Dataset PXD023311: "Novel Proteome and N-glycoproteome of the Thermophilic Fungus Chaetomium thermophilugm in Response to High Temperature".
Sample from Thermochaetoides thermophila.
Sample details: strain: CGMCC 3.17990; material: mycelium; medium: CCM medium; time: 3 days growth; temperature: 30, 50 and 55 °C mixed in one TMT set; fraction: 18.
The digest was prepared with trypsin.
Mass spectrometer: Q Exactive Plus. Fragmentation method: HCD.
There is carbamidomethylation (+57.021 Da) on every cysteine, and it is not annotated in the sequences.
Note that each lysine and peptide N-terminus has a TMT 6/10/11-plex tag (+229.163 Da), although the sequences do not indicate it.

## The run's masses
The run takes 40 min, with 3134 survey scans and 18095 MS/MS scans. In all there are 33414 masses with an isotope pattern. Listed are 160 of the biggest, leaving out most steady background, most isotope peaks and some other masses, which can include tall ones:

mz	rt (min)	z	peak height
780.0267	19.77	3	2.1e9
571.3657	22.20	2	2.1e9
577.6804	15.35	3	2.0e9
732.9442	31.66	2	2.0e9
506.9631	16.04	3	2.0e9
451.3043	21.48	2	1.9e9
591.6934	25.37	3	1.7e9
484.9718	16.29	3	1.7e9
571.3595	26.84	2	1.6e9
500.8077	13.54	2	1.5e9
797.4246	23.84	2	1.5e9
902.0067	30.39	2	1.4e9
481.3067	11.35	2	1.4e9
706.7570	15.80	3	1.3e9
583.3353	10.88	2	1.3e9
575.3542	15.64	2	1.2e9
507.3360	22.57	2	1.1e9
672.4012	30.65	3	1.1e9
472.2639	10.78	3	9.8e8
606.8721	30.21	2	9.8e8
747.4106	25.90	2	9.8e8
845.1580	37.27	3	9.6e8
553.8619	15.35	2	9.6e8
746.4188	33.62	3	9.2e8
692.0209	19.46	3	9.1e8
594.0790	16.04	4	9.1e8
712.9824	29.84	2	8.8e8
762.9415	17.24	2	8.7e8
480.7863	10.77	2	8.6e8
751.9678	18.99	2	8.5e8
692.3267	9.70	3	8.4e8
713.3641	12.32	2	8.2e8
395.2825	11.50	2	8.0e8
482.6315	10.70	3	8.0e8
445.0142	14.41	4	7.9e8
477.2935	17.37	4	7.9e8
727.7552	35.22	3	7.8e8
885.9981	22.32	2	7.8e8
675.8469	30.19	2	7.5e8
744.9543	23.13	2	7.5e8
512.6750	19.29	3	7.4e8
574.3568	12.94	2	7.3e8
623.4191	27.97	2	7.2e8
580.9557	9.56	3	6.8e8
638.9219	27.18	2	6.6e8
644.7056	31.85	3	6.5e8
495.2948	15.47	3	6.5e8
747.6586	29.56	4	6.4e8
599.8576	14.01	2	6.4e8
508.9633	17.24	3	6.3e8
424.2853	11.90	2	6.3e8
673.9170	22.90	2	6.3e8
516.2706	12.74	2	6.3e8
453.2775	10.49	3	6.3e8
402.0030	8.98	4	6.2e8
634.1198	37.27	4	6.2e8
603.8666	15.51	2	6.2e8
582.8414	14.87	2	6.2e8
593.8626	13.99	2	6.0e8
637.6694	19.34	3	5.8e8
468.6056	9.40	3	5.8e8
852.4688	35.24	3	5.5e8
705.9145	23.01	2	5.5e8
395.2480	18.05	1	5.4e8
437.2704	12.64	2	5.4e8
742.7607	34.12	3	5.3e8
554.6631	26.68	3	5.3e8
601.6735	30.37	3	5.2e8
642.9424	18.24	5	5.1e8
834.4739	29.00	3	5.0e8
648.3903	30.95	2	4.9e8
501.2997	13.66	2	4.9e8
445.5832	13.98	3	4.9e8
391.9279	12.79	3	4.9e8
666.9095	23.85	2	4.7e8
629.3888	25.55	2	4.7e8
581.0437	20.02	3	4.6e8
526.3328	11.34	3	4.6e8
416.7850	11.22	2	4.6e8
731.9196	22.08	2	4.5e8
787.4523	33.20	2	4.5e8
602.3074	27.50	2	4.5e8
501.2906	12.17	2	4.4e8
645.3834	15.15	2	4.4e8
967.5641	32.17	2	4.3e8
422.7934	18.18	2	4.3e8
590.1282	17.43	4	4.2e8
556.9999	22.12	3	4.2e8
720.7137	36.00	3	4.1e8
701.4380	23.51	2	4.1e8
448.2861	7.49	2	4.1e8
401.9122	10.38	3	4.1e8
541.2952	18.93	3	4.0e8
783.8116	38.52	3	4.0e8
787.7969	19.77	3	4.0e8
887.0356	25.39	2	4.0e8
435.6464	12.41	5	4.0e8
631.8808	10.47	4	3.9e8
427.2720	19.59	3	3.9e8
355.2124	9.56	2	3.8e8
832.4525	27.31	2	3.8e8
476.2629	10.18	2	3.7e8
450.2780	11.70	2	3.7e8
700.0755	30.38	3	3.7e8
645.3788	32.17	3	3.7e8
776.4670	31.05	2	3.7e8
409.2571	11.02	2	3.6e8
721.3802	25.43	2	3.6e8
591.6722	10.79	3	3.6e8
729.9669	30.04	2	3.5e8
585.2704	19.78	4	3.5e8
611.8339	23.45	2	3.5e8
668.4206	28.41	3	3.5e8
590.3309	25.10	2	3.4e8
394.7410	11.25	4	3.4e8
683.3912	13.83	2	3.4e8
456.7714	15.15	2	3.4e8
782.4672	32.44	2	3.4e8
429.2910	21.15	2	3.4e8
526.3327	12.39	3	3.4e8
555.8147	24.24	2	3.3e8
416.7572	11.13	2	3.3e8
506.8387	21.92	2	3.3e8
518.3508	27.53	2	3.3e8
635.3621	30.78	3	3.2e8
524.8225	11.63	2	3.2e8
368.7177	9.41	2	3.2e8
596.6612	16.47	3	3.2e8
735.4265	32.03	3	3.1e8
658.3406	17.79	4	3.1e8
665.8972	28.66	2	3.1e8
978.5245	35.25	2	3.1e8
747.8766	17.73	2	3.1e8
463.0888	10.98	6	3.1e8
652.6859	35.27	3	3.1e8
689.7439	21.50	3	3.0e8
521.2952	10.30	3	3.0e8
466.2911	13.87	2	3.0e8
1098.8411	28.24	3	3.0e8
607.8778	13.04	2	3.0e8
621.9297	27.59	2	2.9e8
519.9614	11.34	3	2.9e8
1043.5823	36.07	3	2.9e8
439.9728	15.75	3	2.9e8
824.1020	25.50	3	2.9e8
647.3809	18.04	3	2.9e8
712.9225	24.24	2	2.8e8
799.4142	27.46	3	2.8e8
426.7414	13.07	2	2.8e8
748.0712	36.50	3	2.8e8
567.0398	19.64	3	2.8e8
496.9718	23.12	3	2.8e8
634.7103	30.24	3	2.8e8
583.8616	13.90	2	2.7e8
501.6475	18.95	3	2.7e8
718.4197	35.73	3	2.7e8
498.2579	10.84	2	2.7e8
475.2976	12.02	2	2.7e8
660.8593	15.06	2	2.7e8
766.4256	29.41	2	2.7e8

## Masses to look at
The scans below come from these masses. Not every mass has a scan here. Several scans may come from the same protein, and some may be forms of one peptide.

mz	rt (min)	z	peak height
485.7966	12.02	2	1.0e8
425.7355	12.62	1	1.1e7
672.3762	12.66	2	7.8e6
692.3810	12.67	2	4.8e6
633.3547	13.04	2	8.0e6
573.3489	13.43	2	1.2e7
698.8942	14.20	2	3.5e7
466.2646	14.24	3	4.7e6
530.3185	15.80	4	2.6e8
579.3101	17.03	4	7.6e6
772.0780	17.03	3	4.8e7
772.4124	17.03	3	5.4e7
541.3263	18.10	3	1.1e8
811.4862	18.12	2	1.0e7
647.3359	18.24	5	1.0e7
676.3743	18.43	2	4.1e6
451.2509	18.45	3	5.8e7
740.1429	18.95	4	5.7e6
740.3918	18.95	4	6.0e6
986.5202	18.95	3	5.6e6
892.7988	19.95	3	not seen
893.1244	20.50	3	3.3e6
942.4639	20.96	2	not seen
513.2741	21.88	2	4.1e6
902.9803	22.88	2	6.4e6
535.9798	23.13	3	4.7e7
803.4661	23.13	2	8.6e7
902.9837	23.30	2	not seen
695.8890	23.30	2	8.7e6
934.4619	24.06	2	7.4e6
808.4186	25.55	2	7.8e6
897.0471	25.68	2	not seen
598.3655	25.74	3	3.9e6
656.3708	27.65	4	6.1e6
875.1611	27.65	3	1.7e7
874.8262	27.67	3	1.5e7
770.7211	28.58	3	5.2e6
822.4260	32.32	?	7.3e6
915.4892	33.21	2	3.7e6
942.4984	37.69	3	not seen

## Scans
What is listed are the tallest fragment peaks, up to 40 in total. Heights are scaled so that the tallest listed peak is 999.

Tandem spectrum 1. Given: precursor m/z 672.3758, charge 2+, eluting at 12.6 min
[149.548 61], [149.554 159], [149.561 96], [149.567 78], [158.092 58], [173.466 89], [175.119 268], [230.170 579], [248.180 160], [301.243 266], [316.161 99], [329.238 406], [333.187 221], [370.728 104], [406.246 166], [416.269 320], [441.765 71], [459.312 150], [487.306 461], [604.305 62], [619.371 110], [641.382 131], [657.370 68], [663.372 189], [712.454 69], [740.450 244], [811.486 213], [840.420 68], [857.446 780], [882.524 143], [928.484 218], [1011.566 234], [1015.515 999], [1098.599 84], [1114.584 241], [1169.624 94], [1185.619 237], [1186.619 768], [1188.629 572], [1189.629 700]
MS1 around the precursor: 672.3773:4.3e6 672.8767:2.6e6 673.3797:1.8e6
Proposed peptides:
- VSAPGVAAESAR	0.99
Source protein: Uncharacterized protein (CTHT_0051490, G0SDE4, Chaetomium thermophilum)
Explained peaks: 158.092 y1-NH3, 175.119 y1, 230.170 cleaved tag, 301.243 a1, 316.161 y3-NH3, 329.238 b1, 333.187 y3, 416.269 b2, 459.312 a3, 487.306 b3, 604.305 y6, 641.382 b5, 663.372 p-H2O²⁺, 712.454 a6, 740.450 b6, 811.486 b7, 840.420 y9-NH3, 857.446 y9, 882.524 b8, 928.484 y10, 1011.566 b9, 1015.515 y11, 1098.599 b10, 1169.624 b11

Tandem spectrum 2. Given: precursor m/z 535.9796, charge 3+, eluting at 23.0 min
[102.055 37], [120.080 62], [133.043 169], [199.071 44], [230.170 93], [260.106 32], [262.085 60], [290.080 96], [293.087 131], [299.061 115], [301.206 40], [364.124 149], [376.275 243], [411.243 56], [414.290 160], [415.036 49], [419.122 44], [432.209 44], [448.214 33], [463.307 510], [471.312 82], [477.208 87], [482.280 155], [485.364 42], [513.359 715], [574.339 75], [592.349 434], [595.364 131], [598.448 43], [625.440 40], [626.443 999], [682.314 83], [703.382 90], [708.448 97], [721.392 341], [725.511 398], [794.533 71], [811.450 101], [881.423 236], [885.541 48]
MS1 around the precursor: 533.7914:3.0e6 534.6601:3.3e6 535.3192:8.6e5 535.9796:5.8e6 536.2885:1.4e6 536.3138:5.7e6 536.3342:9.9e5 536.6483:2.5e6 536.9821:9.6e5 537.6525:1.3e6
Proposed peptides:
- ALVIVCEESK	0.99
Source protein: Eukaryotic translation initiation factor 3 subunit I (TIF34, G0S9H3, Chaetomium thermophilum)
Explained peaks: 102.055 imm(E), 133.043 imm(C(cam)), 230.170 cleaved tag, 260.106 int(VC), 262.085 int(CE-CO), 290.080 int(CE), 301.206 b1, 376.275 y1, 414.290 b2, 419.122 int(CEE), 432.209 y5-H2O²⁺, 463.307 y2, 485.364 a3, 513.359 b3, 574.339 y3-H2O, 592.349 y3, 598.448 a4, 626.443 b4, 703.382 y4-H2O, 721.392 y4, 725.511 b5, 881.423 y5, 885.541 b6

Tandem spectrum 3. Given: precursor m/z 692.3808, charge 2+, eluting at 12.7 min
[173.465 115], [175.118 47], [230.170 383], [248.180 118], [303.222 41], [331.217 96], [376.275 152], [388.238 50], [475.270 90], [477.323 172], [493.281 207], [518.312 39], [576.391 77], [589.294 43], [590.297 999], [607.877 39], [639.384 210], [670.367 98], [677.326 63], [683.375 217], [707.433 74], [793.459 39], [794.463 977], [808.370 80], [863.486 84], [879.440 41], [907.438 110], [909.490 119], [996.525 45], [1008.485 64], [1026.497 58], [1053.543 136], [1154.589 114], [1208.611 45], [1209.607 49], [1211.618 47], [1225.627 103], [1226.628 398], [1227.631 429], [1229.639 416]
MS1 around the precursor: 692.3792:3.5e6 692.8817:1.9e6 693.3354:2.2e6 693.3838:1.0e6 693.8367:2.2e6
Proposed peptides:
- TGSN(deam)SMVTK	0.99
Source protein: SH3b domain-containing protein (CTHT_0064900, G0SG36, Chaetomium thermophilum)
Explained peaks: 230.170 cleaved tag, 303.222 a1, 331.217 b1, 376.275 y1, 388.238 b2, 475.270 b3, 477.323 y2, 576.391 y3, 590.297 b4, 677.326 b5, 683.375 p-H2O²⁺, 707.433 y4, 794.463 y5, 808.370 b6, 879.440 a7, 907.438 b7, 909.490 y6, 996.525 y7, 1008.485 b8, 1053.543 y8

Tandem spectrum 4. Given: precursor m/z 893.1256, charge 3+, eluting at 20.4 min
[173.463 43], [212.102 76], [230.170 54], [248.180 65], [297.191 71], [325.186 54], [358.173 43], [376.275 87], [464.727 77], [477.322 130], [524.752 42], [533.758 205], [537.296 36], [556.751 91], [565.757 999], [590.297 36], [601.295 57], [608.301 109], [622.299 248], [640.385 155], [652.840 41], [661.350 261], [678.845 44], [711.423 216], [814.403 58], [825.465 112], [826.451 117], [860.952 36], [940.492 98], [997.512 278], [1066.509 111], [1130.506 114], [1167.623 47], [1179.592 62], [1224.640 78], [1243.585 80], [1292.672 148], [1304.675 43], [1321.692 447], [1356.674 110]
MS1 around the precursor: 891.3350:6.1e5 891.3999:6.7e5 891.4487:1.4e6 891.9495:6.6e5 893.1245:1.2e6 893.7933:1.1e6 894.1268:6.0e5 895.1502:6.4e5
Proposed peptides:
- M(ox)SHGGVNSDILPGGIGNN(deam)AYTK	0.55
- M(ox)SHGGVNSDILPGGIGN(deam)NAYTK	0.40
Localization is not certain.
Source protein: Allergen Asp f 4 (CTHT_0055620, G0SC22, Chaetomium thermophilum)
Explained peaks, taking the likeliest candidate: 212.102 int(PGG), 230.170 cleaved tag, 325.186 int(LPGG), 358.173 b5²⁺, 376.275 y1, 464.727 b7²⁺, 477.322 y2, 537.296 b3-CH4SO, 556.751 b9-H2O²⁺, 565.757 b9²⁺, 601.295 b3, 622.299 b10²⁺, 640.385 y3, 652.840 y11-NH3²⁺, 661.350 y11²⁺, 678.845 b11²⁺, 711.423 y4, 814.403 b6, 826.451 y5, 940.492 y6, 997.512 y7, 1066.509 b9-CH4SO, 1130.506 b9, 1167.623 y9, 1179.592 b10-CH4SO, 1224.640 y10, 1243.585 b10, 1292.672 b11-CH4SO, 1304.675 y11-NH3, 1321.692 y11, 1356.674 b11

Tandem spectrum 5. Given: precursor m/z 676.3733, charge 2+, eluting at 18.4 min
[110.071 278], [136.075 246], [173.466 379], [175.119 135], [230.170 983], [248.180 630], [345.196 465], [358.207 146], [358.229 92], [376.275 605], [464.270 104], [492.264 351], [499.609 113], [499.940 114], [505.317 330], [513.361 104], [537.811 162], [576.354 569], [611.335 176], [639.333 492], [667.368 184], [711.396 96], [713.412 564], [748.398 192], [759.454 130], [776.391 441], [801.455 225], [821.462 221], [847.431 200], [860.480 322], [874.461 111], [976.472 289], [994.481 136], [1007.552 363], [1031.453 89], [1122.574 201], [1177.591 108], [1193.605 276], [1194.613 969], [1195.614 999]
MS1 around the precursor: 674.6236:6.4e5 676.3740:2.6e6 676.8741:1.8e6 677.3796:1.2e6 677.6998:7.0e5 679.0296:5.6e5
Proposed peptides:
- DFFHAEK	0.99
Source protein: 3-hydroxyacyl-CoA dehydrogenase-like protein (CTHT_0034930, G0S6H4, Chaetomium thermophilum)
Explained peaks: 110.071 imm(H), 230.170 cleaved tag, 345.196 b1, 376.275 y1, 464.270 a2, 492.264 b2, 505.317 y2, 576.354 y3, 611.335 a3, 639.333 b3, 667.368 p-H2O²⁺, 713.412 y4, 748.398 a4, 776.391 b4, 847.431 b5, 860.480 y5, 976.472 b6, 1007.552 y6

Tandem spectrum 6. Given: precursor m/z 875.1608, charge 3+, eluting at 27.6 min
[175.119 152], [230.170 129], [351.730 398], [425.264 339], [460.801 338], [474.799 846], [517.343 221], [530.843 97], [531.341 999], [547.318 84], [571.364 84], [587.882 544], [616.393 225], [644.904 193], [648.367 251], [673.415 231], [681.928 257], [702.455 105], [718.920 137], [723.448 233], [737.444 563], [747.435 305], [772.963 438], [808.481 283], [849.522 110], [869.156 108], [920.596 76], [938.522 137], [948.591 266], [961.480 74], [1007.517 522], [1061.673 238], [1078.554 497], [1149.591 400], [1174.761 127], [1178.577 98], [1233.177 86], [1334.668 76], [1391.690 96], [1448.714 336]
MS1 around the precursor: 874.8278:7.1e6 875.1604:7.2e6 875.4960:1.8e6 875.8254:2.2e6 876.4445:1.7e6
Proposed peptides:
- KDFVILGGGQAAMEVTTTAVR isolated at M+1	0.99
Source protein: Eukaryotic translation initiation factor 3 subunit I (TIF34, G0S9H3, Chaetomium thermophilum)
Explained peaks: 175.119 y1, 230.170 cleaved tag, 351.730 b2²⁺, 425.264 b3²⁺, 474.799 b4²⁺, 531.341 b5²⁺, 547.318 y5, 587.882 b6²⁺, 616.393 b7²⁺, 644.904 b8²⁺, 648.367 y6, 673.415 b9²⁺, 702.455 b2, 737.444 b10²⁺, 747.435 y7, 772.963 b11²⁺, 808.481 b12²⁺, 849.522 b3, 869.156 p-NH3³⁺, 920.596 a4, 938.522 b14²⁺, 948.591 b4, 1007.517 y9, 1061.673 b5, 1078.554 y10, 1149.591 y11, 1174.761 b6, 1334.668 y13, 1391.690 y14, 1448.714 y15

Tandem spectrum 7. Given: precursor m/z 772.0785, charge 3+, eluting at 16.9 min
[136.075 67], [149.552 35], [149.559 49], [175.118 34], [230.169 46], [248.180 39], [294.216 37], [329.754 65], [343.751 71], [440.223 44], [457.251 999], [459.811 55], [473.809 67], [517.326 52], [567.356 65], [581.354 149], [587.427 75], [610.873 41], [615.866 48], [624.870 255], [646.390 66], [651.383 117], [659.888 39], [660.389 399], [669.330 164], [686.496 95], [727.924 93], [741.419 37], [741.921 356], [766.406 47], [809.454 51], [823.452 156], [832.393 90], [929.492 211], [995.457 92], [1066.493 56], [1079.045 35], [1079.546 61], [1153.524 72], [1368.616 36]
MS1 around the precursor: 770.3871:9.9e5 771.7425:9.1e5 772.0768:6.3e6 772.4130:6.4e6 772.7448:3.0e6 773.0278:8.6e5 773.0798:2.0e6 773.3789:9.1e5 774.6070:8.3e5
Proposed peptides:
- KVPYSQSAYYPDPQGR	0.99
Source protein: SH3b domain-containing protein (CTHT_0064900, G0SG36, Chaetomium thermophilum)
Explained peaks: 136.075 imm(Y), 175.118 y1, 230.169 cleaved tag, 294.216 b1²⁺, 343.751 b2²⁺, 440.223 y4-NH3, 457.251 y4, 473.809 b4²⁺, 517.326 b5²⁺, 581.354 b6²⁺, 587.427 b1, 615.866 b7-H2O²⁺, 624.870 b7²⁺, 651.383 b8-H2O²⁺, 660.389 b8²⁺, 669.330 y6, 686.496 b2, 741.921 b9²⁺, 766.406 p-NH3³⁺, 823.452 b10²⁺, 832.393 y7, 929.492 b12²⁺, 995.457 y8, 1066.493 y9, 1153.524 y10, 1368.616 y12

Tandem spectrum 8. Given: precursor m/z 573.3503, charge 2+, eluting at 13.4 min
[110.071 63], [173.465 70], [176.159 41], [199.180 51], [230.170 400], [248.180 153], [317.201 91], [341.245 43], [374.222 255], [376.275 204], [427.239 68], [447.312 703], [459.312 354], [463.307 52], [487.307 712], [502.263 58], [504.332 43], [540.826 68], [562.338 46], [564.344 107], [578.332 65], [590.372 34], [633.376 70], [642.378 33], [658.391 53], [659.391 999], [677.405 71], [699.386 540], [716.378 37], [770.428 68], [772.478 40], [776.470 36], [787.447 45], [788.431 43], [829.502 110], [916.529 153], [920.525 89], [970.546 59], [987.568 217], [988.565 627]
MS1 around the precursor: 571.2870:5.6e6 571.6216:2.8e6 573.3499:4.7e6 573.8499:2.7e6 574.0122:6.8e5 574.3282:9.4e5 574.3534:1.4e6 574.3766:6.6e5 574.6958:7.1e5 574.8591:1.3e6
Proposed peptides:
- SGIPDAK	0.99
Source protein: Alpha-glucuronidase (aguA, G0S1X2, Chaetomium thermophilum)
Explained peaks: 230.170 cleaved tag, 317.201 b1, 374.222 b2, 376.275 y1, 447.312 y2, 459.312 a3, 487.307 b3, 562.338 y3, 564.344 p-H2O²⁺, 659.391 y4, 699.386 b5, 770.428 b6, 772.478 y5, 829.502 y6

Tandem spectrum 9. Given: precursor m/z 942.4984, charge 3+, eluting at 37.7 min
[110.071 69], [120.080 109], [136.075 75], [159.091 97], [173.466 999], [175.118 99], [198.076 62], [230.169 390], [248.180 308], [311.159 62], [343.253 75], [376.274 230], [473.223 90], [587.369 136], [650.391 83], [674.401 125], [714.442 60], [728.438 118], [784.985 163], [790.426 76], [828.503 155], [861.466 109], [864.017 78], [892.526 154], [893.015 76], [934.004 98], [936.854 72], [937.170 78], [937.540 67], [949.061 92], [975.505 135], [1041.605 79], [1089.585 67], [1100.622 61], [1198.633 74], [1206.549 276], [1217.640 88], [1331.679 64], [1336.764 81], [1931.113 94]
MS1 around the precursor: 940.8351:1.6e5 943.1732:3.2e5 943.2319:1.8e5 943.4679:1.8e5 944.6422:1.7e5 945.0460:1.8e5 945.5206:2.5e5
Proposed peptides: unidentified

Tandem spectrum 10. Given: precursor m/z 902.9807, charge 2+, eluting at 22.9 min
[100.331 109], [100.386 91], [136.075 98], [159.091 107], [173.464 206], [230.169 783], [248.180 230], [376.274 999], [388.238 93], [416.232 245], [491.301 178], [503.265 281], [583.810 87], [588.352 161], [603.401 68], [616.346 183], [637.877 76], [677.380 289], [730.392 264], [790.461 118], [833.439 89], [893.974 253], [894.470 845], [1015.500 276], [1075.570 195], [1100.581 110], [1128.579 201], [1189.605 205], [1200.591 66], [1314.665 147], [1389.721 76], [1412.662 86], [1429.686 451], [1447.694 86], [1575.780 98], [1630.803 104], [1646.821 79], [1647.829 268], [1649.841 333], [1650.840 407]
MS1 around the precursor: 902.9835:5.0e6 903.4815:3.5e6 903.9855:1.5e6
Proposed peptides:
- GESINGNNLWDK	0.99
Source protein: SH3b domain-containing protein (CTHT_0064900, G0SG36, Chaetomium thermophilum)
Explained peaks: 159.091 imm(W), 230.169 cleaved tag, 376.274 y1, 388.238 a2, 416.232 b2, 491.301 y2, 503.265 b3, 588.352 a4, 616.346 b4, 677.380 y3, 730.392 b5, 790.461 y4, 893.974 p-H2O²⁺, 894.470 p-NH3²⁺, 1015.500 b8, 1075.570 y7, 1100.581 a9, 1128.579 b9, 1189.605 y8, 1314.665 b10, 1389.721 y10, 1412.662 b11-NH3, 1429.686 b11

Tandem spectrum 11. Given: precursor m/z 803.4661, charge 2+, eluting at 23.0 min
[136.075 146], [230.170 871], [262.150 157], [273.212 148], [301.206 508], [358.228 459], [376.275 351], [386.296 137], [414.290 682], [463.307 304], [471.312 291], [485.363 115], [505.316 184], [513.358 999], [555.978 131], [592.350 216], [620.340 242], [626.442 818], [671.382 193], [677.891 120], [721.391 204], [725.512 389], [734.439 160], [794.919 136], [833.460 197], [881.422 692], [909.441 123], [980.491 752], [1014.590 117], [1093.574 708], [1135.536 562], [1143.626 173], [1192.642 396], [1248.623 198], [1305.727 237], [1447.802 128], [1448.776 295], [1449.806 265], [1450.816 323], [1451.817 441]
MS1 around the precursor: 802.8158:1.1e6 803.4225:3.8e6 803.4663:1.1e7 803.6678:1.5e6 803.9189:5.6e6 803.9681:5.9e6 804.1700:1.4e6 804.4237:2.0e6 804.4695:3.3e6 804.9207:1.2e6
Same neutral mass as scan 2, at another charge and at about the same time. Recurring here: that scan's b3, b4, b5, y1, y2, y3, y4 and y5.
Proposed peptides:
- ALVIVCEESK	0.99
Source protein: Eukaryotic translation initiation factor 3 subunit I (TIF34, G0S9H3, Chaetomium thermophilum)
Explained peaks: 230.170 cleaved tag, 273.212 a1, 301.206 b1, 376.275 y1, 386.296 a2, 414.290 b2, 463.307 y2, 485.363 a3, 513.358 b3, 592.350 y3, 626.442 b4, 721.391 y4, 725.512 b5, 881.422 y5, 980.491 y6, 1014.590 b7, 1093.574 y7, 1143.626 b8, 1192.642 y8, 1305.727 y9

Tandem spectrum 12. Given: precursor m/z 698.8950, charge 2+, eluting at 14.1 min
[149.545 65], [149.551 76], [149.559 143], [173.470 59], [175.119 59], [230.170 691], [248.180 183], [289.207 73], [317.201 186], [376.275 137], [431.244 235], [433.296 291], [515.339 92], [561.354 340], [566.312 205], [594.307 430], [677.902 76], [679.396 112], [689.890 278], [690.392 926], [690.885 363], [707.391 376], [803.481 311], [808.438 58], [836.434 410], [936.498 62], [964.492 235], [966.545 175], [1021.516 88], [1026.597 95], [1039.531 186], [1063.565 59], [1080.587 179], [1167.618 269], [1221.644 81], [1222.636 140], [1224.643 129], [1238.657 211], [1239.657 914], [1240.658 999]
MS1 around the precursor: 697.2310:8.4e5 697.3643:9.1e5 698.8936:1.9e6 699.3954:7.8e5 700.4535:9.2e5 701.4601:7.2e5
Proposed peptides:
- SNYIEQGK	0.99
Source protein: 3-hydroxyacyl-CoA dehydrogenase-like protein (CTHT_0034930, G0S6H4, Chaetomium thermophilum)
Explained peaks: 230.170 cleaved tag, 289.207 a1, 317.201 b1, 376.275 y1, 431.244 b2, 433.296 y2, 561.354 y3, 566.312 a3, 594.307 b3, 679.396 a4, 689.890 p-H2O²⁺, 690.392 y4, 707.391 b4, 803.481 y5, 808.438 a5, 836.434 b5, 936.498 a6, 964.492 b6, 966.545 y6, 1021.516 b7, 1063.565 y7-NH3, 1080.587 y7

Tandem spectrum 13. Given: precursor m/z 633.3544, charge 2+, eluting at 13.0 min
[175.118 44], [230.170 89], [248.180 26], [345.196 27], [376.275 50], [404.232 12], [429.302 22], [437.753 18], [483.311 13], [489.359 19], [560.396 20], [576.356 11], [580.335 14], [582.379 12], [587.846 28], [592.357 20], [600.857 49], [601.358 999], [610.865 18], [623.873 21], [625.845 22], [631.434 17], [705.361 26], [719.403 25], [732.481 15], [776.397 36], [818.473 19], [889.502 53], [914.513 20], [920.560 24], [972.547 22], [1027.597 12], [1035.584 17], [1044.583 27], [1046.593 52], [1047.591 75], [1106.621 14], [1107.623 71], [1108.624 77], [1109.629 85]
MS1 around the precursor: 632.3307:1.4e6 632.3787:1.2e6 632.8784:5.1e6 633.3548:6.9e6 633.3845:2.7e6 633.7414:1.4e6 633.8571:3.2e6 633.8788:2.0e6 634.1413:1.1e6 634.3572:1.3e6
Proposed peptides:
- M(ox)AVVSSSALR	0.90
Source protein: RING-type E3 ubiquitin transferase (CTHT_0065750, G0SGB7, Chaetomium thermophilum)
Explained peaks: 175.118 y1, 230.170 cleaved tag, 483.311 b3-CH4SO, 582.379 b4-CH4SO, 601.358 p-CH4SO²⁺, 719.403 y7, 818.473 y8, 889.502 y9, 914.513 b8-CH4SO, 1027.597 b9-CH4SO
Further peaks fit a co-eluting peptide: DSTTAALK, 2+, precursor 632.88. Ions: 376.275 y1, 489.359 y2, 560.396 y3, 631.434 y4, 705.361 b5, 732.481 y5, 776.397 b6, 920.560 y7

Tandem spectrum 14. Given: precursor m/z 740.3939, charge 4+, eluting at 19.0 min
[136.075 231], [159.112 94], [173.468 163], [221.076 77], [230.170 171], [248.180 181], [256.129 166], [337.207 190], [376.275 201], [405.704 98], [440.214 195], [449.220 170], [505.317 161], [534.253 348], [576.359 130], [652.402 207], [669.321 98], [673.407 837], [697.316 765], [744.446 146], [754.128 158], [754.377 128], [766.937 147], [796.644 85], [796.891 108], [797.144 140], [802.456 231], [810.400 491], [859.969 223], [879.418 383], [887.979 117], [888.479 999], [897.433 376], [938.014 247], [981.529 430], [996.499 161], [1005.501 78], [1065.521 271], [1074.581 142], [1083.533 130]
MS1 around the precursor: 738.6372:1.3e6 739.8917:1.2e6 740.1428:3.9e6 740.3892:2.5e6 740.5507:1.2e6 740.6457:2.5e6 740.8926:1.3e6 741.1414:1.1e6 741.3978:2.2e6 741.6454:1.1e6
Proposed peptides:
- SGCYISVSVGDANDKTTAPAEK isolated at M+1	0.99
Source protein: Acid phosphatase-like protein (CTHT_0072020, G0SFT1, Chaetomium thermophilum)
Explained peaks: 136.075 imm(Y), 230.170 cleaved tag, 337.207 y4²⁺, 376.275 y1, 505.317 y2, 534.253 b3, 576.359 y3, 652.402 y8²⁺, 669.321 a4, 673.407 y4, 697.316 b4, 744.446 y5, 766.937 y10²⁺, 802.456 y11²⁺, 810.400 b5, 859.969 y12²⁺, 879.418 b6-H2O, 888.479 y13²⁺, 897.433 b6, 938.014 y14²⁺, 981.529 y15²⁺, 996.499 b7, 1065.521 b8-H2O, 1074.581 y17²⁺, 1083.533 b8

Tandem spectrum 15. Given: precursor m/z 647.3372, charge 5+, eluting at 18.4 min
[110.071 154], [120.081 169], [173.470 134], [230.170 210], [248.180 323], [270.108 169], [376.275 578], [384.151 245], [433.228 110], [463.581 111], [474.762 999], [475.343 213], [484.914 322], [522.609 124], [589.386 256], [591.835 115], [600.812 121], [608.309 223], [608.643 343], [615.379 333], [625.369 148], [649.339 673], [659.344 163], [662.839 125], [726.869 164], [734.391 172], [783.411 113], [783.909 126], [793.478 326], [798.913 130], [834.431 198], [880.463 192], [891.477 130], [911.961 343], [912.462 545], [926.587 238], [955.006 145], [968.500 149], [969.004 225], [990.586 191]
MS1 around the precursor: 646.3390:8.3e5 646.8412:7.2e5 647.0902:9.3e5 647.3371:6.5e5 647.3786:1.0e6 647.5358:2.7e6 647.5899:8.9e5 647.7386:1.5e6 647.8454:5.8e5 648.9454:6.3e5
Proposed peptides: none found

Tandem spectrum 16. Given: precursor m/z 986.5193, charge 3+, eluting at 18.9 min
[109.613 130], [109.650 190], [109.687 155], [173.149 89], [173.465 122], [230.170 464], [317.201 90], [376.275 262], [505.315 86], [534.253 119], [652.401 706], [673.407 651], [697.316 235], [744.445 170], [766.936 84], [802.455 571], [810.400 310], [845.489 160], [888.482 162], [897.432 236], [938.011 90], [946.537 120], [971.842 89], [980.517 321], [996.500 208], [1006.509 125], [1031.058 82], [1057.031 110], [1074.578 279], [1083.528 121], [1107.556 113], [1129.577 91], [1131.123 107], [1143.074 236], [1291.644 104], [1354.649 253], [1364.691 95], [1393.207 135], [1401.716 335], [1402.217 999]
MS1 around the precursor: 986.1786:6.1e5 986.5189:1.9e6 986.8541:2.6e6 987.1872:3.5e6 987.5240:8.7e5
Proposed peptides:
- SGCYISVSVGDANDKTTAPAEK	0.99
Source protein: Acid phosphatase-like protein (CTHT_0072020, G0SFT1, Chaetomium thermophilum)
Explained peaks: 230.170 cleaved tag, 317.201 b1, 376.275 y1, 505.315 y2, 534.253 b3, 652.401 y8²⁺, 673.407 y4, 697.316 b4, 744.445 y5, 766.936 y10²⁺, 802.455 y11²⁺, 810.400 b5, 845.489 y6, 888.482 y13²⁺, 897.432 b6, 938.011 y14²⁺, 946.537 y7, 980.517 p-H2O³⁺, 996.500 b7, 1006.509 b15²⁺, 1031.058 y16²⁺, 1057.031 b16²⁺, 1074.578 y17²⁺, 1083.528 b8, 1107.556 b17²⁺, 1131.123 y18²⁺, 1143.074 b18²⁺, 1291.644 b21²⁺, 1354.649 b11

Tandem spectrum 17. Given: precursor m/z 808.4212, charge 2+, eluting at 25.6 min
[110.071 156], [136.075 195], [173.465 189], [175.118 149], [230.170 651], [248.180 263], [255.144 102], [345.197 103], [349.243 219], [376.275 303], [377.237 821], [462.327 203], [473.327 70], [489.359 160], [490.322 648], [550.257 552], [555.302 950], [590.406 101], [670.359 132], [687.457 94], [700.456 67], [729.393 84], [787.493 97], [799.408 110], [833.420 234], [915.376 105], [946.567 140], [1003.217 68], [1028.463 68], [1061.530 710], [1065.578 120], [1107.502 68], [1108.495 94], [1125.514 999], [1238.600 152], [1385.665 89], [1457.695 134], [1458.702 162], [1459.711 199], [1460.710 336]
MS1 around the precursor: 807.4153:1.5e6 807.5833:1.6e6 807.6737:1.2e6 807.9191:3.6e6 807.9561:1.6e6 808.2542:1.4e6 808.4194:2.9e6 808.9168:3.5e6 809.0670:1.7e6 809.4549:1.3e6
Proposed peptides:
- FIPLSYDSSNSR isolated at M+1	0.90
Explained peaks: 136.075 imm(Y), 175.118 y1, 230.170 cleaved tag, 349.243 a1, 377.237 b1, 462.327 a2, 490.322 b2, 550.257 y5, 700.456 b4, 787.493 b5, 799.408 p-NH3²⁺, 915.376 y8, 1028.463 y9, 1065.578 b7, 1107.502 y10-H2O, 1108.495 y10-NH3, 1125.514 y10, 1238.600 y11

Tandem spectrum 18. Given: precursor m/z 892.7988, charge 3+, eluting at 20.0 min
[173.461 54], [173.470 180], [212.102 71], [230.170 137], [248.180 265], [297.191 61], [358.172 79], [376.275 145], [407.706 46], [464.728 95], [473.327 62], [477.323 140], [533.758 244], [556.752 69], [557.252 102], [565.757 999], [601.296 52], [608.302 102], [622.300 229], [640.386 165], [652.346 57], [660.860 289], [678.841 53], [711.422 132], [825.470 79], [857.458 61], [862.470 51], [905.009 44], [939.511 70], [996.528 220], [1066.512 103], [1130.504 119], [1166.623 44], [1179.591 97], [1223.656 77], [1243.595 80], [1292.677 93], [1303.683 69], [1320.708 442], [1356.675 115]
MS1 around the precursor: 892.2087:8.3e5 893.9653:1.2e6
Proposed peptides:
- M(ox)SHGGVNSDILPGGIGNNAYTK	0.99
Source protein: Allergen Asp f 4 (CTHT_0055620, G0SC22, Chaetomium thermophilum)
Explained peaks: 212.102 int(PGG), 230.170 cleaved tag, 358.172 b5²⁺, 376.275 y1, 407.706 b6²⁺, 464.728 b7²⁺, 477.323 y2, 556.752 b9-H2O²⁺, 565.757 b9²⁺, 601.296 b3, 622.300 b10²⁺, 640.386 y3, 652.346 y11-NH3²⁺, 660.860 y11²⁺, 678.841 b11²⁺, 711.422 y4, 825.470 y5, 939.511 y6, 996.528 y7, 1066.512 b9-CH4SO, 1130.504 b9, 1179.591 b10-CH4SO, 1223.656 y10, 1243.595 b10, 1292.677 b11-CH4SO, 1303.683 y11-NH3, 1320.708 y11, 1356.675 b11

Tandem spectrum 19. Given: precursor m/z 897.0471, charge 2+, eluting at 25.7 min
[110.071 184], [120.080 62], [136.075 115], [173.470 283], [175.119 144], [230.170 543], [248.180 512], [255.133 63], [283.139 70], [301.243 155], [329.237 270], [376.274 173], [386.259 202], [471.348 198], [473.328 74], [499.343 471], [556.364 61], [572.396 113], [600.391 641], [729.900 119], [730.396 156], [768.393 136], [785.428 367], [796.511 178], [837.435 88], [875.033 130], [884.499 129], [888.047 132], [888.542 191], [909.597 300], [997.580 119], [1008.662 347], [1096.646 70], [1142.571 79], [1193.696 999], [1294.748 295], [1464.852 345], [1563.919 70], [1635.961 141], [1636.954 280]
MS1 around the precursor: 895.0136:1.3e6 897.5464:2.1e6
Proposed peptides:
- VGLTPVIVPQGIQSR	0.99
Source protein: 3-hydroxyacyl-CoA dehydrogenase-like protein (CTHT_0034930, G0S6H4, Chaetomium thermophilum)
Explained peaks: 175.119 y1, 230.170 cleaved tag, 283.139 int(PQG), 301.243 a1, 329.237 b1, 386.259 b2, 471.348 a3, 499.343 b3, 572.396 a4, 600.391 b4, 768.393 y7-NH3, 785.428 y7, 796.511 b6, 884.499 y8, 888.047 p-H2O²⁺, 888.542 p-NH3²⁺, 909.597 b7, 997.580 y9, 1008.662 b8, 1096.646 y10, 1193.696 y11, 1294.748 y12, 1464.852 y14

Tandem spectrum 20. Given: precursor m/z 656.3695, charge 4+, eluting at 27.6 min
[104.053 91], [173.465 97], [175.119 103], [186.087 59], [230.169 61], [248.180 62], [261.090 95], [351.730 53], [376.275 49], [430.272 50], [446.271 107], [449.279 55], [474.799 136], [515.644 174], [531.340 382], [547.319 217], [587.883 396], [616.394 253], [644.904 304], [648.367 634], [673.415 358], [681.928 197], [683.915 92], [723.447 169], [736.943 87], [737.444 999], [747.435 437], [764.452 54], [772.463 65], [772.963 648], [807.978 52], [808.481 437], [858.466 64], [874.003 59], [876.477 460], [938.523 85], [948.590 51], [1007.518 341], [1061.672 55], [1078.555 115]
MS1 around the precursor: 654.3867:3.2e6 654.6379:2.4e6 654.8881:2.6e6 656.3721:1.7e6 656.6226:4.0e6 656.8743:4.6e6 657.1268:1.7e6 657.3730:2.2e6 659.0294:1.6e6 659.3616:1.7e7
Proposed peptides:
- KDFVILGGGQAAMEVTTTAVR	0.99
Source protein: Eukaryotic translation initiation factor 3 subunit I (TIF34, G0S9H3, Chaetomium thermophilum)
Explained peaks: 104.053 imm(M), 175.119 y1, 186.087 int(GQ), 230.169 cleaved tag, 261.090 int(ME), 351.730 b2²⁺, 446.271 y4, 474.799 b4²⁺, 531.340 b5²⁺, 547.319 y5, 587.883 b6²⁺, 616.394 b7²⁺, 644.904 b8²⁺, 648.367 y6, 673.415 b9²⁺, 737.444 b10²⁺, 747.435 y7, 764.452 b11-NH3²⁺, 772.963 b11²⁺, 808.481 b12²⁺, 858.466 y8-H2O, 874.003 b13²⁺, 876.477 y8, 938.523 b14²⁺, 948.590 b4, 1007.518 y9, 1061.672 b5, 1078.555 y10

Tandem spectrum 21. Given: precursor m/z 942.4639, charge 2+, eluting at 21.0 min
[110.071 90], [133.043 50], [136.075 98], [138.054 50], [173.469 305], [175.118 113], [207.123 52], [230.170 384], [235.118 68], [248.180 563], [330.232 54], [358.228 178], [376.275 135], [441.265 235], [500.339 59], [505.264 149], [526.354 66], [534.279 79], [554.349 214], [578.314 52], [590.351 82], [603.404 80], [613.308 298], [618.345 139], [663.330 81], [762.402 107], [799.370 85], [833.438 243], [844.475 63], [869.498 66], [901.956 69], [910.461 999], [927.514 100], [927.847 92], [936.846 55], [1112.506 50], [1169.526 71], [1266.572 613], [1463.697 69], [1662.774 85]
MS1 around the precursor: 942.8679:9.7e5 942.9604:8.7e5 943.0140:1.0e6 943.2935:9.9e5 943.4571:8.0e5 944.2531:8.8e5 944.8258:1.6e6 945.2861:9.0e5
Proposed peptides:
- QM(ox)IPGPSEADYFQR	0.99
Source protein: Uncharacterized protein (CTHT_0019630, G0S347, Chaetomium thermophilum)
Explained peaks: 136.075 imm(Y), 175.118 y1, 230.170 cleaved tag, 330.232 a1, 358.228 b1, 441.265 b2-CH4SO, 505.264 b2, 554.349 b3-CH4SO, 590.351 a3, 613.308 y4, 618.345 b3, 799.370 y6, 910.461 p-CH4SO²⁺, 1112.506 y9, 1169.526 y10, 1266.572 y11

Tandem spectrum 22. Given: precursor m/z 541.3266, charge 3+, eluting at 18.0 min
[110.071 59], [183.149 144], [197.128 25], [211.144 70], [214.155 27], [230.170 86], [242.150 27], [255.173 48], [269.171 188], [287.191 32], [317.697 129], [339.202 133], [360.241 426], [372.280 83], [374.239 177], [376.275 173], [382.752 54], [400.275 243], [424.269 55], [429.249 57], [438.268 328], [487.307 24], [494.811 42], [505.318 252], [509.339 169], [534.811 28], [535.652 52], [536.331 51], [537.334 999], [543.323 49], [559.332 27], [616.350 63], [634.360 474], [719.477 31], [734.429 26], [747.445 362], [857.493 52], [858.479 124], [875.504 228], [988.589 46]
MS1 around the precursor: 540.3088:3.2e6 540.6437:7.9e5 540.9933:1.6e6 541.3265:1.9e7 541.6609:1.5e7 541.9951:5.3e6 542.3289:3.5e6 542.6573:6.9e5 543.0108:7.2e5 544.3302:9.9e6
Proposed peptides:
- GIHPLQIEEK	0.99
Source protein: H/ACA ribonucleoprotein complex subunit 2 (CTHT_0063460, G0SEE5, Chaetomium thermophilum)
Explained peaks: 110.071 imm(H), 183.149 int(PL-CO), 211.144 int(PL), 214.155 int(LQ-CO), 230.170 cleaved tag, 242.150 int(LQ), 269.171 b3²⁺, 287.191 b1, 317.697 b4²⁺, 339.202 int(PLQ), 372.280 a2, 374.239 b5²⁺, 376.275 y1, 400.275 b2, 429.249 y5-H2O²⁺, 438.268 b6²⁺, 487.307 y2-H2O, 494.811 b7²⁺, 505.318 y2, 509.339 a3, 534.811 y7-NH3²⁺, 535.652 p-NH3³⁺, 537.334 b3, 543.323 y7²⁺, 559.332 b8²⁺, 616.350 y3-H2O, 634.360 y3, 747.445 y4, 857.493 y5-H2O, 858.479 y5-NH3, 875.504 y5, 988.589 y6

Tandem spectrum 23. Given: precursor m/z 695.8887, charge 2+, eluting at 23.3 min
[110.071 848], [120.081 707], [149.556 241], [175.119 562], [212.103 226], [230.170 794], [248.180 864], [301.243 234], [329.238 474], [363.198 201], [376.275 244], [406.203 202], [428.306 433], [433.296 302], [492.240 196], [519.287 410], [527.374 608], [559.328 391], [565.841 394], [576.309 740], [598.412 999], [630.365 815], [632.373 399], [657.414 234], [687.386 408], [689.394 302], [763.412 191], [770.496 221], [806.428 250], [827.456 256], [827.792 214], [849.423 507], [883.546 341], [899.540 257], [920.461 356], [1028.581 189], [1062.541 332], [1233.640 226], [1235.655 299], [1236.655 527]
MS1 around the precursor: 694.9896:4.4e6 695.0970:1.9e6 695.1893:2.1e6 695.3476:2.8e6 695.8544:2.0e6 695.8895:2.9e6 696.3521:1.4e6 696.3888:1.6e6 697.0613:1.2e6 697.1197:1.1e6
Proposed peptides:
- VQSLLEESTR	0.99
Source protein: non-specific serine/threonine protein kinase (CTHT_0024900, G0S5N5, Chaetomium thermophilum)
Explained peaks: 175.119 y1, 230.170 cleaved tag, 301.243 a1, 329.238 b1, 363.198 y3, 492.240 y4, 657.414 b4, 770.496 b5, 899.540 b6, 1028.581 b7, 1062.541 y9

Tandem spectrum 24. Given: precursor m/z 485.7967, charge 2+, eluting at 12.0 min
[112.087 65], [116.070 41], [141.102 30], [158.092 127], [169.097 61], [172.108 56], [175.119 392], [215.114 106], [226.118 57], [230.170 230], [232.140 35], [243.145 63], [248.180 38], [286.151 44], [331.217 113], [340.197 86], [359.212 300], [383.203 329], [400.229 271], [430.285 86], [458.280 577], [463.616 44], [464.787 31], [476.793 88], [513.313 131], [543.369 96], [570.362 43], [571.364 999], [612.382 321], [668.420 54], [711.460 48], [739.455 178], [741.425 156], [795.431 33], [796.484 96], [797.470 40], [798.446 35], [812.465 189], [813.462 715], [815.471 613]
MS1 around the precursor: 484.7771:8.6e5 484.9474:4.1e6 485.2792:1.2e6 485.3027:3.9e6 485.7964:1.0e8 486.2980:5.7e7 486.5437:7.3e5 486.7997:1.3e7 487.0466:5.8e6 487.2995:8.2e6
Proposed peptides:
- EVIPAGR	0.99
Source protein: homoisocitrate dehydrogenase (CTHT_0055150, G0SBX6, Chaetomium thermophilum)
Explained peaks: 112.087 imm(R-NH3), 141.102 int(PA-CO), 158.092 y1-NH3, 169.097 int(PA), 175.119 y1, 215.114 y2-NH3, 226.118 int(PAG), 230.170 cleaved tag, 232.140 y2, 286.151 y3-NH3, 331.217 a1, 359.212 b1, 383.203 y4-NH3, 400.229 y4, 430.285 a2, 458.280 b2, 476.793 p-H2O²⁺, 513.313 y5, 543.369 a3, 571.364 b3, 612.382 y6, 668.420 b4, 711.460 a5, 739.455 b5

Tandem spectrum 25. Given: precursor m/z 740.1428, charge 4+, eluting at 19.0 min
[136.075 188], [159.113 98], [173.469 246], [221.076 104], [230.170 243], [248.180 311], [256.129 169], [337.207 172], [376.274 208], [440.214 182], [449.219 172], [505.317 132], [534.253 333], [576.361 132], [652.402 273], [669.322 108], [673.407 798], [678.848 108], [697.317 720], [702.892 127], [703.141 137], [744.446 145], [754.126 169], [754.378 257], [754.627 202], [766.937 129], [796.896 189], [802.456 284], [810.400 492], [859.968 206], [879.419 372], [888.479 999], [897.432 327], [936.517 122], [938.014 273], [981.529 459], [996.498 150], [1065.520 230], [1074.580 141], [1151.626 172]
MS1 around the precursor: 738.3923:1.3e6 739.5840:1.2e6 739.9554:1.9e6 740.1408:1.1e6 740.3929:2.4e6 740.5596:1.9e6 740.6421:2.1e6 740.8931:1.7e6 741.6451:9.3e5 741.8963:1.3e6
Same neutral mass as scan 16, in a different charge state and at about the same time. Shared peaks include scan 16's y4, y5, y8²⁺, y10²⁺, y11²⁺, y13²⁺, y14²⁺ and y17²⁺.
Proposed peptides:
- SGCYISVSVGDANDKTTAPAEK	0.99
Source protein: Acid phosphatase-like protein (CTHT_0072020, G0SFT1, Chaetomium thermophilum)
Explained peaks: 136.075 imm(Y), 230.170 cleaved tag, 337.207 y4²⁺, 376.274 y1, 505.317 y2, 534.253 b3, 652.402 y8²⁺, 669.322 a4, 673.407 y4, 697.317 b4, 744.446 y5, 766.937 y10²⁺, 802.456 y11²⁺, 810.400 b5, 859.968 y12²⁺, 879.419 b6-H2O, 888.479 y13²⁺, 897.432 b6, 938.014 y14²⁺, 981.529 y15²⁺, 996.498 b7, 1065.520 b8-H2O, 1074.580 y17²⁺

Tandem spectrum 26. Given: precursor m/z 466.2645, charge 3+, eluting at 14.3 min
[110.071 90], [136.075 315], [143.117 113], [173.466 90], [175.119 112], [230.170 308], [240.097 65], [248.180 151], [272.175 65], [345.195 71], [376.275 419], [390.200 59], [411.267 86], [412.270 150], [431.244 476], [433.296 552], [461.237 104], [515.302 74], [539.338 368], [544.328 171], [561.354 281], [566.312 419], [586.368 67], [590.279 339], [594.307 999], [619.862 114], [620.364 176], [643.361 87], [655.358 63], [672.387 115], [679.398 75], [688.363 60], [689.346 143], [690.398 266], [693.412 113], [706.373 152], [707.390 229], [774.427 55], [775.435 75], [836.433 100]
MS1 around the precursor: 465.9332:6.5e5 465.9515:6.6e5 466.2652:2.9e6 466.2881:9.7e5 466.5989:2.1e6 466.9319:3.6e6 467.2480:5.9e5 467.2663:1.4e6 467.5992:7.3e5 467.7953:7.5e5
Same neutral mass as scan 12, at another charge and at about the same time. Recurring here: that scan's b2, b3, b4, b5, y1, y2, y3 and y4.
Proposed peptides:
- SNYIEQGK	0.99
Source protein: 3-hydroxyacyl-CoA dehydrogenase-like protein (CTHT_0034930, G0S6H4, Chaetomium thermophilum)
Explained peaks: 136.075 imm(Y), 230.170 cleaved tag, 376.275 y1, 431.244 b2, 433.296 y2, 544.328 y3-NH3, 561.354 y3, 566.312 a3, 594.307 b3, 672.387 y4-H2O, 679.398 a4, 690.398 y4, 707.390 b4, 836.433 b5

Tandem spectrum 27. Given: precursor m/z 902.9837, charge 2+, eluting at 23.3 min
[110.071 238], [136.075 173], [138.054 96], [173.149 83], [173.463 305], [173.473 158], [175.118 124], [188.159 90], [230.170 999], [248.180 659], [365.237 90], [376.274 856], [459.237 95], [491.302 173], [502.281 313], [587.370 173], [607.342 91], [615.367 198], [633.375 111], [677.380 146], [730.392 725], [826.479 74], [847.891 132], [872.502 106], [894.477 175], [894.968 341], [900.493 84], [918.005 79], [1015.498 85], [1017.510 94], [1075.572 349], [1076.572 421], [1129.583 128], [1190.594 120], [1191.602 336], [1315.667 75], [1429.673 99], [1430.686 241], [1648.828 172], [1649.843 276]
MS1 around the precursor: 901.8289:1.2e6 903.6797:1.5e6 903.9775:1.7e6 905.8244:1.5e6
Same precursor as scan 10 and at about the same time. The peaks in common include that scan's b5, b8, y1, y2, y3 and y7.
Proposed peptides:
- GESINGNNLWDK	0.90
Source protein: SH3b domain-containing protein (CTHT_0064900, G0SG36, Chaetomium thermophilum)
Explained peaks: 230.170 cleaved tag, 376.274 y1, 491.302 y2, 677.380 y3, 730.392 b5, 1015.498 b8, 1075.572 y7, 1076.572 y7 13C

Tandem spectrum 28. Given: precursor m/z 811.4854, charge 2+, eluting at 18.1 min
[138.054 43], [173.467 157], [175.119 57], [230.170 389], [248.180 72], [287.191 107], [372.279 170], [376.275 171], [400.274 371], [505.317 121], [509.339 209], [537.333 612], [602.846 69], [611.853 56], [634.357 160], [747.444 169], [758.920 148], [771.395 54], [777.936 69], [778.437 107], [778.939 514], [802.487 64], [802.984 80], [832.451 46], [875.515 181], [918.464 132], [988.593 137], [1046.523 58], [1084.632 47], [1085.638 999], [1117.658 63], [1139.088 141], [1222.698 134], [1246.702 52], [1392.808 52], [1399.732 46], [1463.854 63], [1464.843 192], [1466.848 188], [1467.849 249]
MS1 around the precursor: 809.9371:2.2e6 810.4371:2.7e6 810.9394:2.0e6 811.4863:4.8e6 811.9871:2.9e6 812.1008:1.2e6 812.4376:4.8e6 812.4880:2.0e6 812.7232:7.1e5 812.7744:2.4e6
The same neutral mass as scan 22, in a different charge state and at about the same time. Recurring here: that scan's b1, b2, b3, y1, y2, y3, y4 and y6.
Proposed peptides:
- GIHPLQIEEK	0.99
Source protein: H/ACA ribonucleoprotein complex subunit 2 (CTHT_0063460, G0SEE5, Chaetomium thermophilum)
Explained peaks: 230.170 cleaved tag, 287.191 b1, 372.279 a2, 376.275 y1, 400.274 b2, 505.317 y2, 509.339 a3, 537.333 b3, 602.846 y8-H2O²⁺, 611.853 y8²⁺, 634.357 y3, 747.444 y4, 802.487 p-H2O²⁺, 802.984 p-H2O²⁺ 13C, 988.593 y6, 1085.638 y7, 1117.658 b8, 1222.698 y8, 1246.702 b9

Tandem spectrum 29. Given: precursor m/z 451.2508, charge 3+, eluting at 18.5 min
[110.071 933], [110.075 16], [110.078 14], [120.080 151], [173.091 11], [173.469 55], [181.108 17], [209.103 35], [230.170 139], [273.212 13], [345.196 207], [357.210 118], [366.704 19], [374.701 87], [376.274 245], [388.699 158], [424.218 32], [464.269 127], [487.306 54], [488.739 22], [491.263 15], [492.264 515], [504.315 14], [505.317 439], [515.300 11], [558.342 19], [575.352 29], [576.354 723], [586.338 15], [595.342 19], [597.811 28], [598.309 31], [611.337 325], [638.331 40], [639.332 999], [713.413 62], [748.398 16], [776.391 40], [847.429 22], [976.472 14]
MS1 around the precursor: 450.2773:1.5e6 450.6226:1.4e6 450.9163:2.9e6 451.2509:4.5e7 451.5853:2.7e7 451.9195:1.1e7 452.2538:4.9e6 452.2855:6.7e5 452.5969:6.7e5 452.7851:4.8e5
Same neutral mass as scan 5, in a different charge state and at about the same time. Shared peaks include scan 5's b3, b4, b5, b6, y1, y2, y3 and y4.
Proposed peptides:
- DFFHAEK	0.99
Source protein: 3-hydroxyacyl-CoA dehydrogenase-like protein (CTHT_0034930, G0S6H4, Chaetomium thermophilum)
Explained peaks: 110.071 imm(H), 120.080 imm(F), 181.108 int(HA-CO), 209.103 int(HA), 230.170 cleaved tag, 345.196 b1, 357.210 y4²⁺, 376.274 y1, 388.699 b4²⁺, 424.218 b5²⁺, 464.269 a2, 487.306 y2-H2O, 488.739 b6²⁺, 492.264 b2, 505.317 y2, 558.342 y3-H2O, 576.354 y3, 611.337 a3, 639.332 b3, 713.413 y4, 748.398 a4, 776.391 b4, 847.429 b5, 976.472 b6

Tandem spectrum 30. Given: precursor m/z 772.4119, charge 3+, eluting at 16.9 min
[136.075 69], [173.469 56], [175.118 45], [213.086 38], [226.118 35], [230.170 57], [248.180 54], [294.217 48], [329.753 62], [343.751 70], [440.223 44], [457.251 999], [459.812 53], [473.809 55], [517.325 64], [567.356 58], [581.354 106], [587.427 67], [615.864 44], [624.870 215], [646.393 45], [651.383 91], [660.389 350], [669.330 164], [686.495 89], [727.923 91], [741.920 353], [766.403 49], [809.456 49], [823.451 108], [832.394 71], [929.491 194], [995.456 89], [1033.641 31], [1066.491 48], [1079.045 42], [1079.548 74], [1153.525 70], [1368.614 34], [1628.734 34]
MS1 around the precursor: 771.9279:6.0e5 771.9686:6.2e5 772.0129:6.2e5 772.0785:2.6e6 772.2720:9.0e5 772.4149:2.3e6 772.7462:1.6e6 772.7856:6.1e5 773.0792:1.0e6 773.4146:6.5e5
Proposed peptides:
- KVPYSQSAYYPDPQGR isolated at M+1	0.99
Source protein: SH3b domain-containing protein (CTHT_0064900, G0SG36, Chaetomium thermophilum)
Explained peaks: 136.075 imm(Y), 175.118 y1, 213.086 int(PD), 226.118 int(PQ), 230.170 cleaved tag, 294.217 b1²⁺, 343.751 b2²⁺, 440.223 y4-NH3, 457.251 y4, 473.809 b4²⁺, 517.325 b5²⁺, 581.354 b6²⁺, 587.427 b1, 615.864 b7-H2O²⁺, 624.870 b7²⁺, 651.383 b8-H2O²⁺, 660.389 b8²⁺, 669.330 y6, 686.495 b2, 741.920 b9²⁺, 766.403 p-NH3³⁺, 823.451 b10²⁺, 832.394 y7, 929.491 b12²⁺, 995.456 y8, 1033.641 b5, 1066.491 y9, 1153.525 y10, 1368.614 y12, 1628.734 y14

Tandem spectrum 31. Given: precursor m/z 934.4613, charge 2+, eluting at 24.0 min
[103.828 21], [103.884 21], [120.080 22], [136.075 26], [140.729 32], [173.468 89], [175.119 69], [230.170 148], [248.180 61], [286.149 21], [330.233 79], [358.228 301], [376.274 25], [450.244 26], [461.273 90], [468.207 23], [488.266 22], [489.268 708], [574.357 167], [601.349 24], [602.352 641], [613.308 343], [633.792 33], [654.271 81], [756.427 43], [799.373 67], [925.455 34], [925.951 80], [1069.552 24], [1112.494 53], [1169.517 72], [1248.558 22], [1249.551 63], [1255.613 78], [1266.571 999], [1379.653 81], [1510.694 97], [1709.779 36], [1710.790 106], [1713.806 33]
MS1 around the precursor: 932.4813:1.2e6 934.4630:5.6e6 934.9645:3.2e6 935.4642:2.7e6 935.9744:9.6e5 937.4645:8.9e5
Relative to scan 21, this peptide measures about 16.01 Da lighter. The peaks in common include that scan's b1, y1, y4, y6, y9, y10 and y11. Shifted by that mass: scan 21's b2 to 489.268, b3 to 602.352.
Proposed peptides:
- QMIPGPSEADYFQR	0.99
Source protein: Uncharacterized protein (CTHT_0019630, G0S347, Chaetomium thermophilum)
Explained peaks: 120.080 imm(F), 136.075 imm(Y), 175.119 y1, 230.170 cleaved tag, 286.149 y2-NH3, 330.233 a1, 358.228 b1, 450.244 y3, 461.273 a2, 468.207 int(PGPSE), 489.268 b2, 574.357 a3, 602.352 b3, 613.308 y4, 633.792 y11²⁺, 756.427 b5, 799.373 y6, 925.455 p-H2O²⁺, 925.951 p-NH3²⁺, 1069.552 b8, 1112.494 y9, 1169.517 y10, 1248.558 y11-H2O, 1249.551 y11-NH3, 1255.613 b10, 1266.571 y11, 1379.653 y12, 1510.694 y13

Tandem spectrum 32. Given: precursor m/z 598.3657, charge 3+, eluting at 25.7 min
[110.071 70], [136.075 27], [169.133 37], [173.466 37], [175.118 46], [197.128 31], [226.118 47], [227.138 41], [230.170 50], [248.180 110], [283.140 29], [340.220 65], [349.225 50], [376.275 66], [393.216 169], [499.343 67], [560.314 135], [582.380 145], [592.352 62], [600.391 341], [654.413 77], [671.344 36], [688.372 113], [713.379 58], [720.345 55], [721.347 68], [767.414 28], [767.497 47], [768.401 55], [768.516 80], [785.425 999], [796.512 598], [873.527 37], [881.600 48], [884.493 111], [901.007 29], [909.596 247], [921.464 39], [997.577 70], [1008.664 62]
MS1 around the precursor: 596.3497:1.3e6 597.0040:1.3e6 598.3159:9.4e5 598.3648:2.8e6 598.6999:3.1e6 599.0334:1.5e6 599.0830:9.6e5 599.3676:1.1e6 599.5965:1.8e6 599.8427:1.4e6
Same neutral mass as scan 19, in a different charge state and at about the same time. Shared peaks include that scan's b4, b6, b7, b8, y1, y7, y8 and y9.
Proposed peptides:
- VGLTPVIVPQGIQSR	0.99
Source protein: 3-hydroxyacyl-CoA dehydrogenase-like protein (CTHT_0034930, G0S6H4, Chaetomium thermophilum)
Explained peaks: 169.133 int(PV-CO), 175.118 y1, 197.128 int(PV), 226.118 int(PQ), 230.170 cleaved tag, 283.140 int(PQG), 393.216 y7²⁺, 499.343 b3, 560.314 y5, 582.380 b4-H2O, 600.391 b4, 671.344 y6-NH3, 688.372 y6, 767.414 y7-H2O, 768.401 y7-NH3, 768.516 a6, 785.425 y7, 796.512 b6, 881.600 a7, 884.493 y8, 909.596 b7, 997.577 y9, 1008.664 b8

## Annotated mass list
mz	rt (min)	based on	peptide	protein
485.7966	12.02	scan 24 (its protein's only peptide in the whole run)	EVIPAGR	homoisocitrate dehydrogenase (G0SBX6) (rests on one peptide)
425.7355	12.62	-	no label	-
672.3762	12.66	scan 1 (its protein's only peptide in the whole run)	VSAPGVAAESAR	Uncharacterized protein (G0SDE4) (rests on one peptide)
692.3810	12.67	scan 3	TGSN(deam)SMVTK	SH3b domain-containing protein (G0SG36)
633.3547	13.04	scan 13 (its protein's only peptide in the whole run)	M(ox)AVVSSSALR	RING-type E3 ubiquitin transferase (G0SGB7) (rests on one peptide)
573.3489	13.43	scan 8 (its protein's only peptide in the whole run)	SGIPDAK	aguA (rests on one peptide)
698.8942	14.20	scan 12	SNYIEQGK	3-hydroxyacyl-CoA dehydrogenase-like protein (G0S6H4)
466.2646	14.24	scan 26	SNYIEQGK	3-hydroxyacyl-CoA dehydrogenase-like protein (G0S6H4)
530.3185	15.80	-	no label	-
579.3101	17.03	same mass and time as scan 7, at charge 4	KVPYSQSAYYPDPQGR	SH3b domain-containing protein (G0SG36)
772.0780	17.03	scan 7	KVPYSQSAYYPDPQGR	SH3b domain-containing protein (G0SG36)
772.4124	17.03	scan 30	KVPYSQSAYYPDPQGR isolated at M+1	SH3b domain-containing protein (G0SG36)
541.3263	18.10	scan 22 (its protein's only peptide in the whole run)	GIHPLQIEEK	H/ACA ribonucleoprotein complex subunit 2 (G0SEE5) (rests on one peptide)
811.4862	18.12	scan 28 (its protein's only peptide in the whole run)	GIHPLQIEEK	H/ACA ribonucleoprotein complex subunit 2 (G0SEE5) (rests on one peptide)
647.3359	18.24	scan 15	no label	-
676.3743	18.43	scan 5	DFFHAEK	3-hydroxyacyl-CoA dehydrogenase-like protein (G0S6H4)
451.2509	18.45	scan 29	DFFHAEK	3-hydroxyacyl-CoA dehydrogenase-like protein (G0S6H4)
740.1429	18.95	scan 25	SGCYISVSVGDANDKTTAPAEK	Acid phosphatase-like protein (G0SFT1)
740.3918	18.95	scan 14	SGCYISVSVGDANDKTTAPAEK isolated at M+1	Acid phosphatase-like protein (G0SFT1)
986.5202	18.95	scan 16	SGCYISVSVGDANDKTTAPAEK	Acid phosphatase-like protein (G0SFT1)
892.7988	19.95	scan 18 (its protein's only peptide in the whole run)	M(ox)SHGGVNSDILPGGIGNNAYTK	Allergen Asp f 4 (G0SC22) (rests on one peptide)
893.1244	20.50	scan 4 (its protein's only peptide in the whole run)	M(ox)SHGGVNSDILPGGIGNN(deam)AYTK (site uncertain)	Allergen Asp f 4 (G0SC22) (rests on one peptide)
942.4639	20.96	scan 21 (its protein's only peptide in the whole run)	QM(ox)IPGPSEADYFQR	Uncharacterized protein (G0S347) (rests on one peptide)
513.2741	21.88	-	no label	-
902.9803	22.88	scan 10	GESINGNNLWDK	SH3b domain-containing protein (G0SG36)
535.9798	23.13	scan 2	ALVIVCEESK	TIF34
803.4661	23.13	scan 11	ALVIVCEESK	TIF34
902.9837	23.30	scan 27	GESINGNNLWDK	SH3b domain-containing protein (G0SG36)
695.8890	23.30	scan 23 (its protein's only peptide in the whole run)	VQSLLEESTR	non-specific serine/threonine protein kinase (G0S5N5) (rests on one peptide)
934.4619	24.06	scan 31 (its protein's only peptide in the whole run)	QMIPGPSEADYFQR	Uncharacterized protein (G0S347) (rests on one peptide)
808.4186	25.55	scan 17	FIPLSYDSSNSR isolated at M+1	-
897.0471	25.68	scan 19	VGLTPVIVPQGIQSR	3-hydroxyacyl-CoA dehydrogenase-like protein (G0S6H4)
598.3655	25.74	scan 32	VGLTPVIVPQGIQSR	3-hydroxyacyl-CoA dehydrogenase-like protein (G0S6H4)
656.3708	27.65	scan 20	KDFVILGGGQAAMEVTTTAVR	TIF34
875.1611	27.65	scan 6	KDFVILGGGQAAMEVTTTAVR isolated at M+1	TIF34
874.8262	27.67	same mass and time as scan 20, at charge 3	KDFVILGGGQAAMEVTTTAVR	TIF34
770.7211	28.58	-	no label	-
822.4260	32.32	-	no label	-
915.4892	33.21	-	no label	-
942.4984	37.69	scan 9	no label	-

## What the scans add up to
- Scans 2, 6, 11 and 20: 2 peptides of Eukaryotic translation initiation factor 3 subunit I (TIF34, G0S9H3, Chaetomium thermophilum). These scans cover residues 140-149 and 244-264 of its 354 residues.
- Scans 3, 7, 10, 27 and 30: 3 peptides of SH3b domain-containing protein (CTHT_0064900, G0SG36, Chaetomium thermophilum). These scans cover residues 57-68, 82-90 and 128-143 of its 253 residues.
- Scans 5, 12, 19, 26, 29 and 32: 3 peptides of 3-hydroxyacyl-CoA dehydrogenase-like protein (CTHT_0034930, G0S6H4, Chaetomium thermophilum). These scans cover residues 281-295, 330-336 and 375-382 of its 418 residues.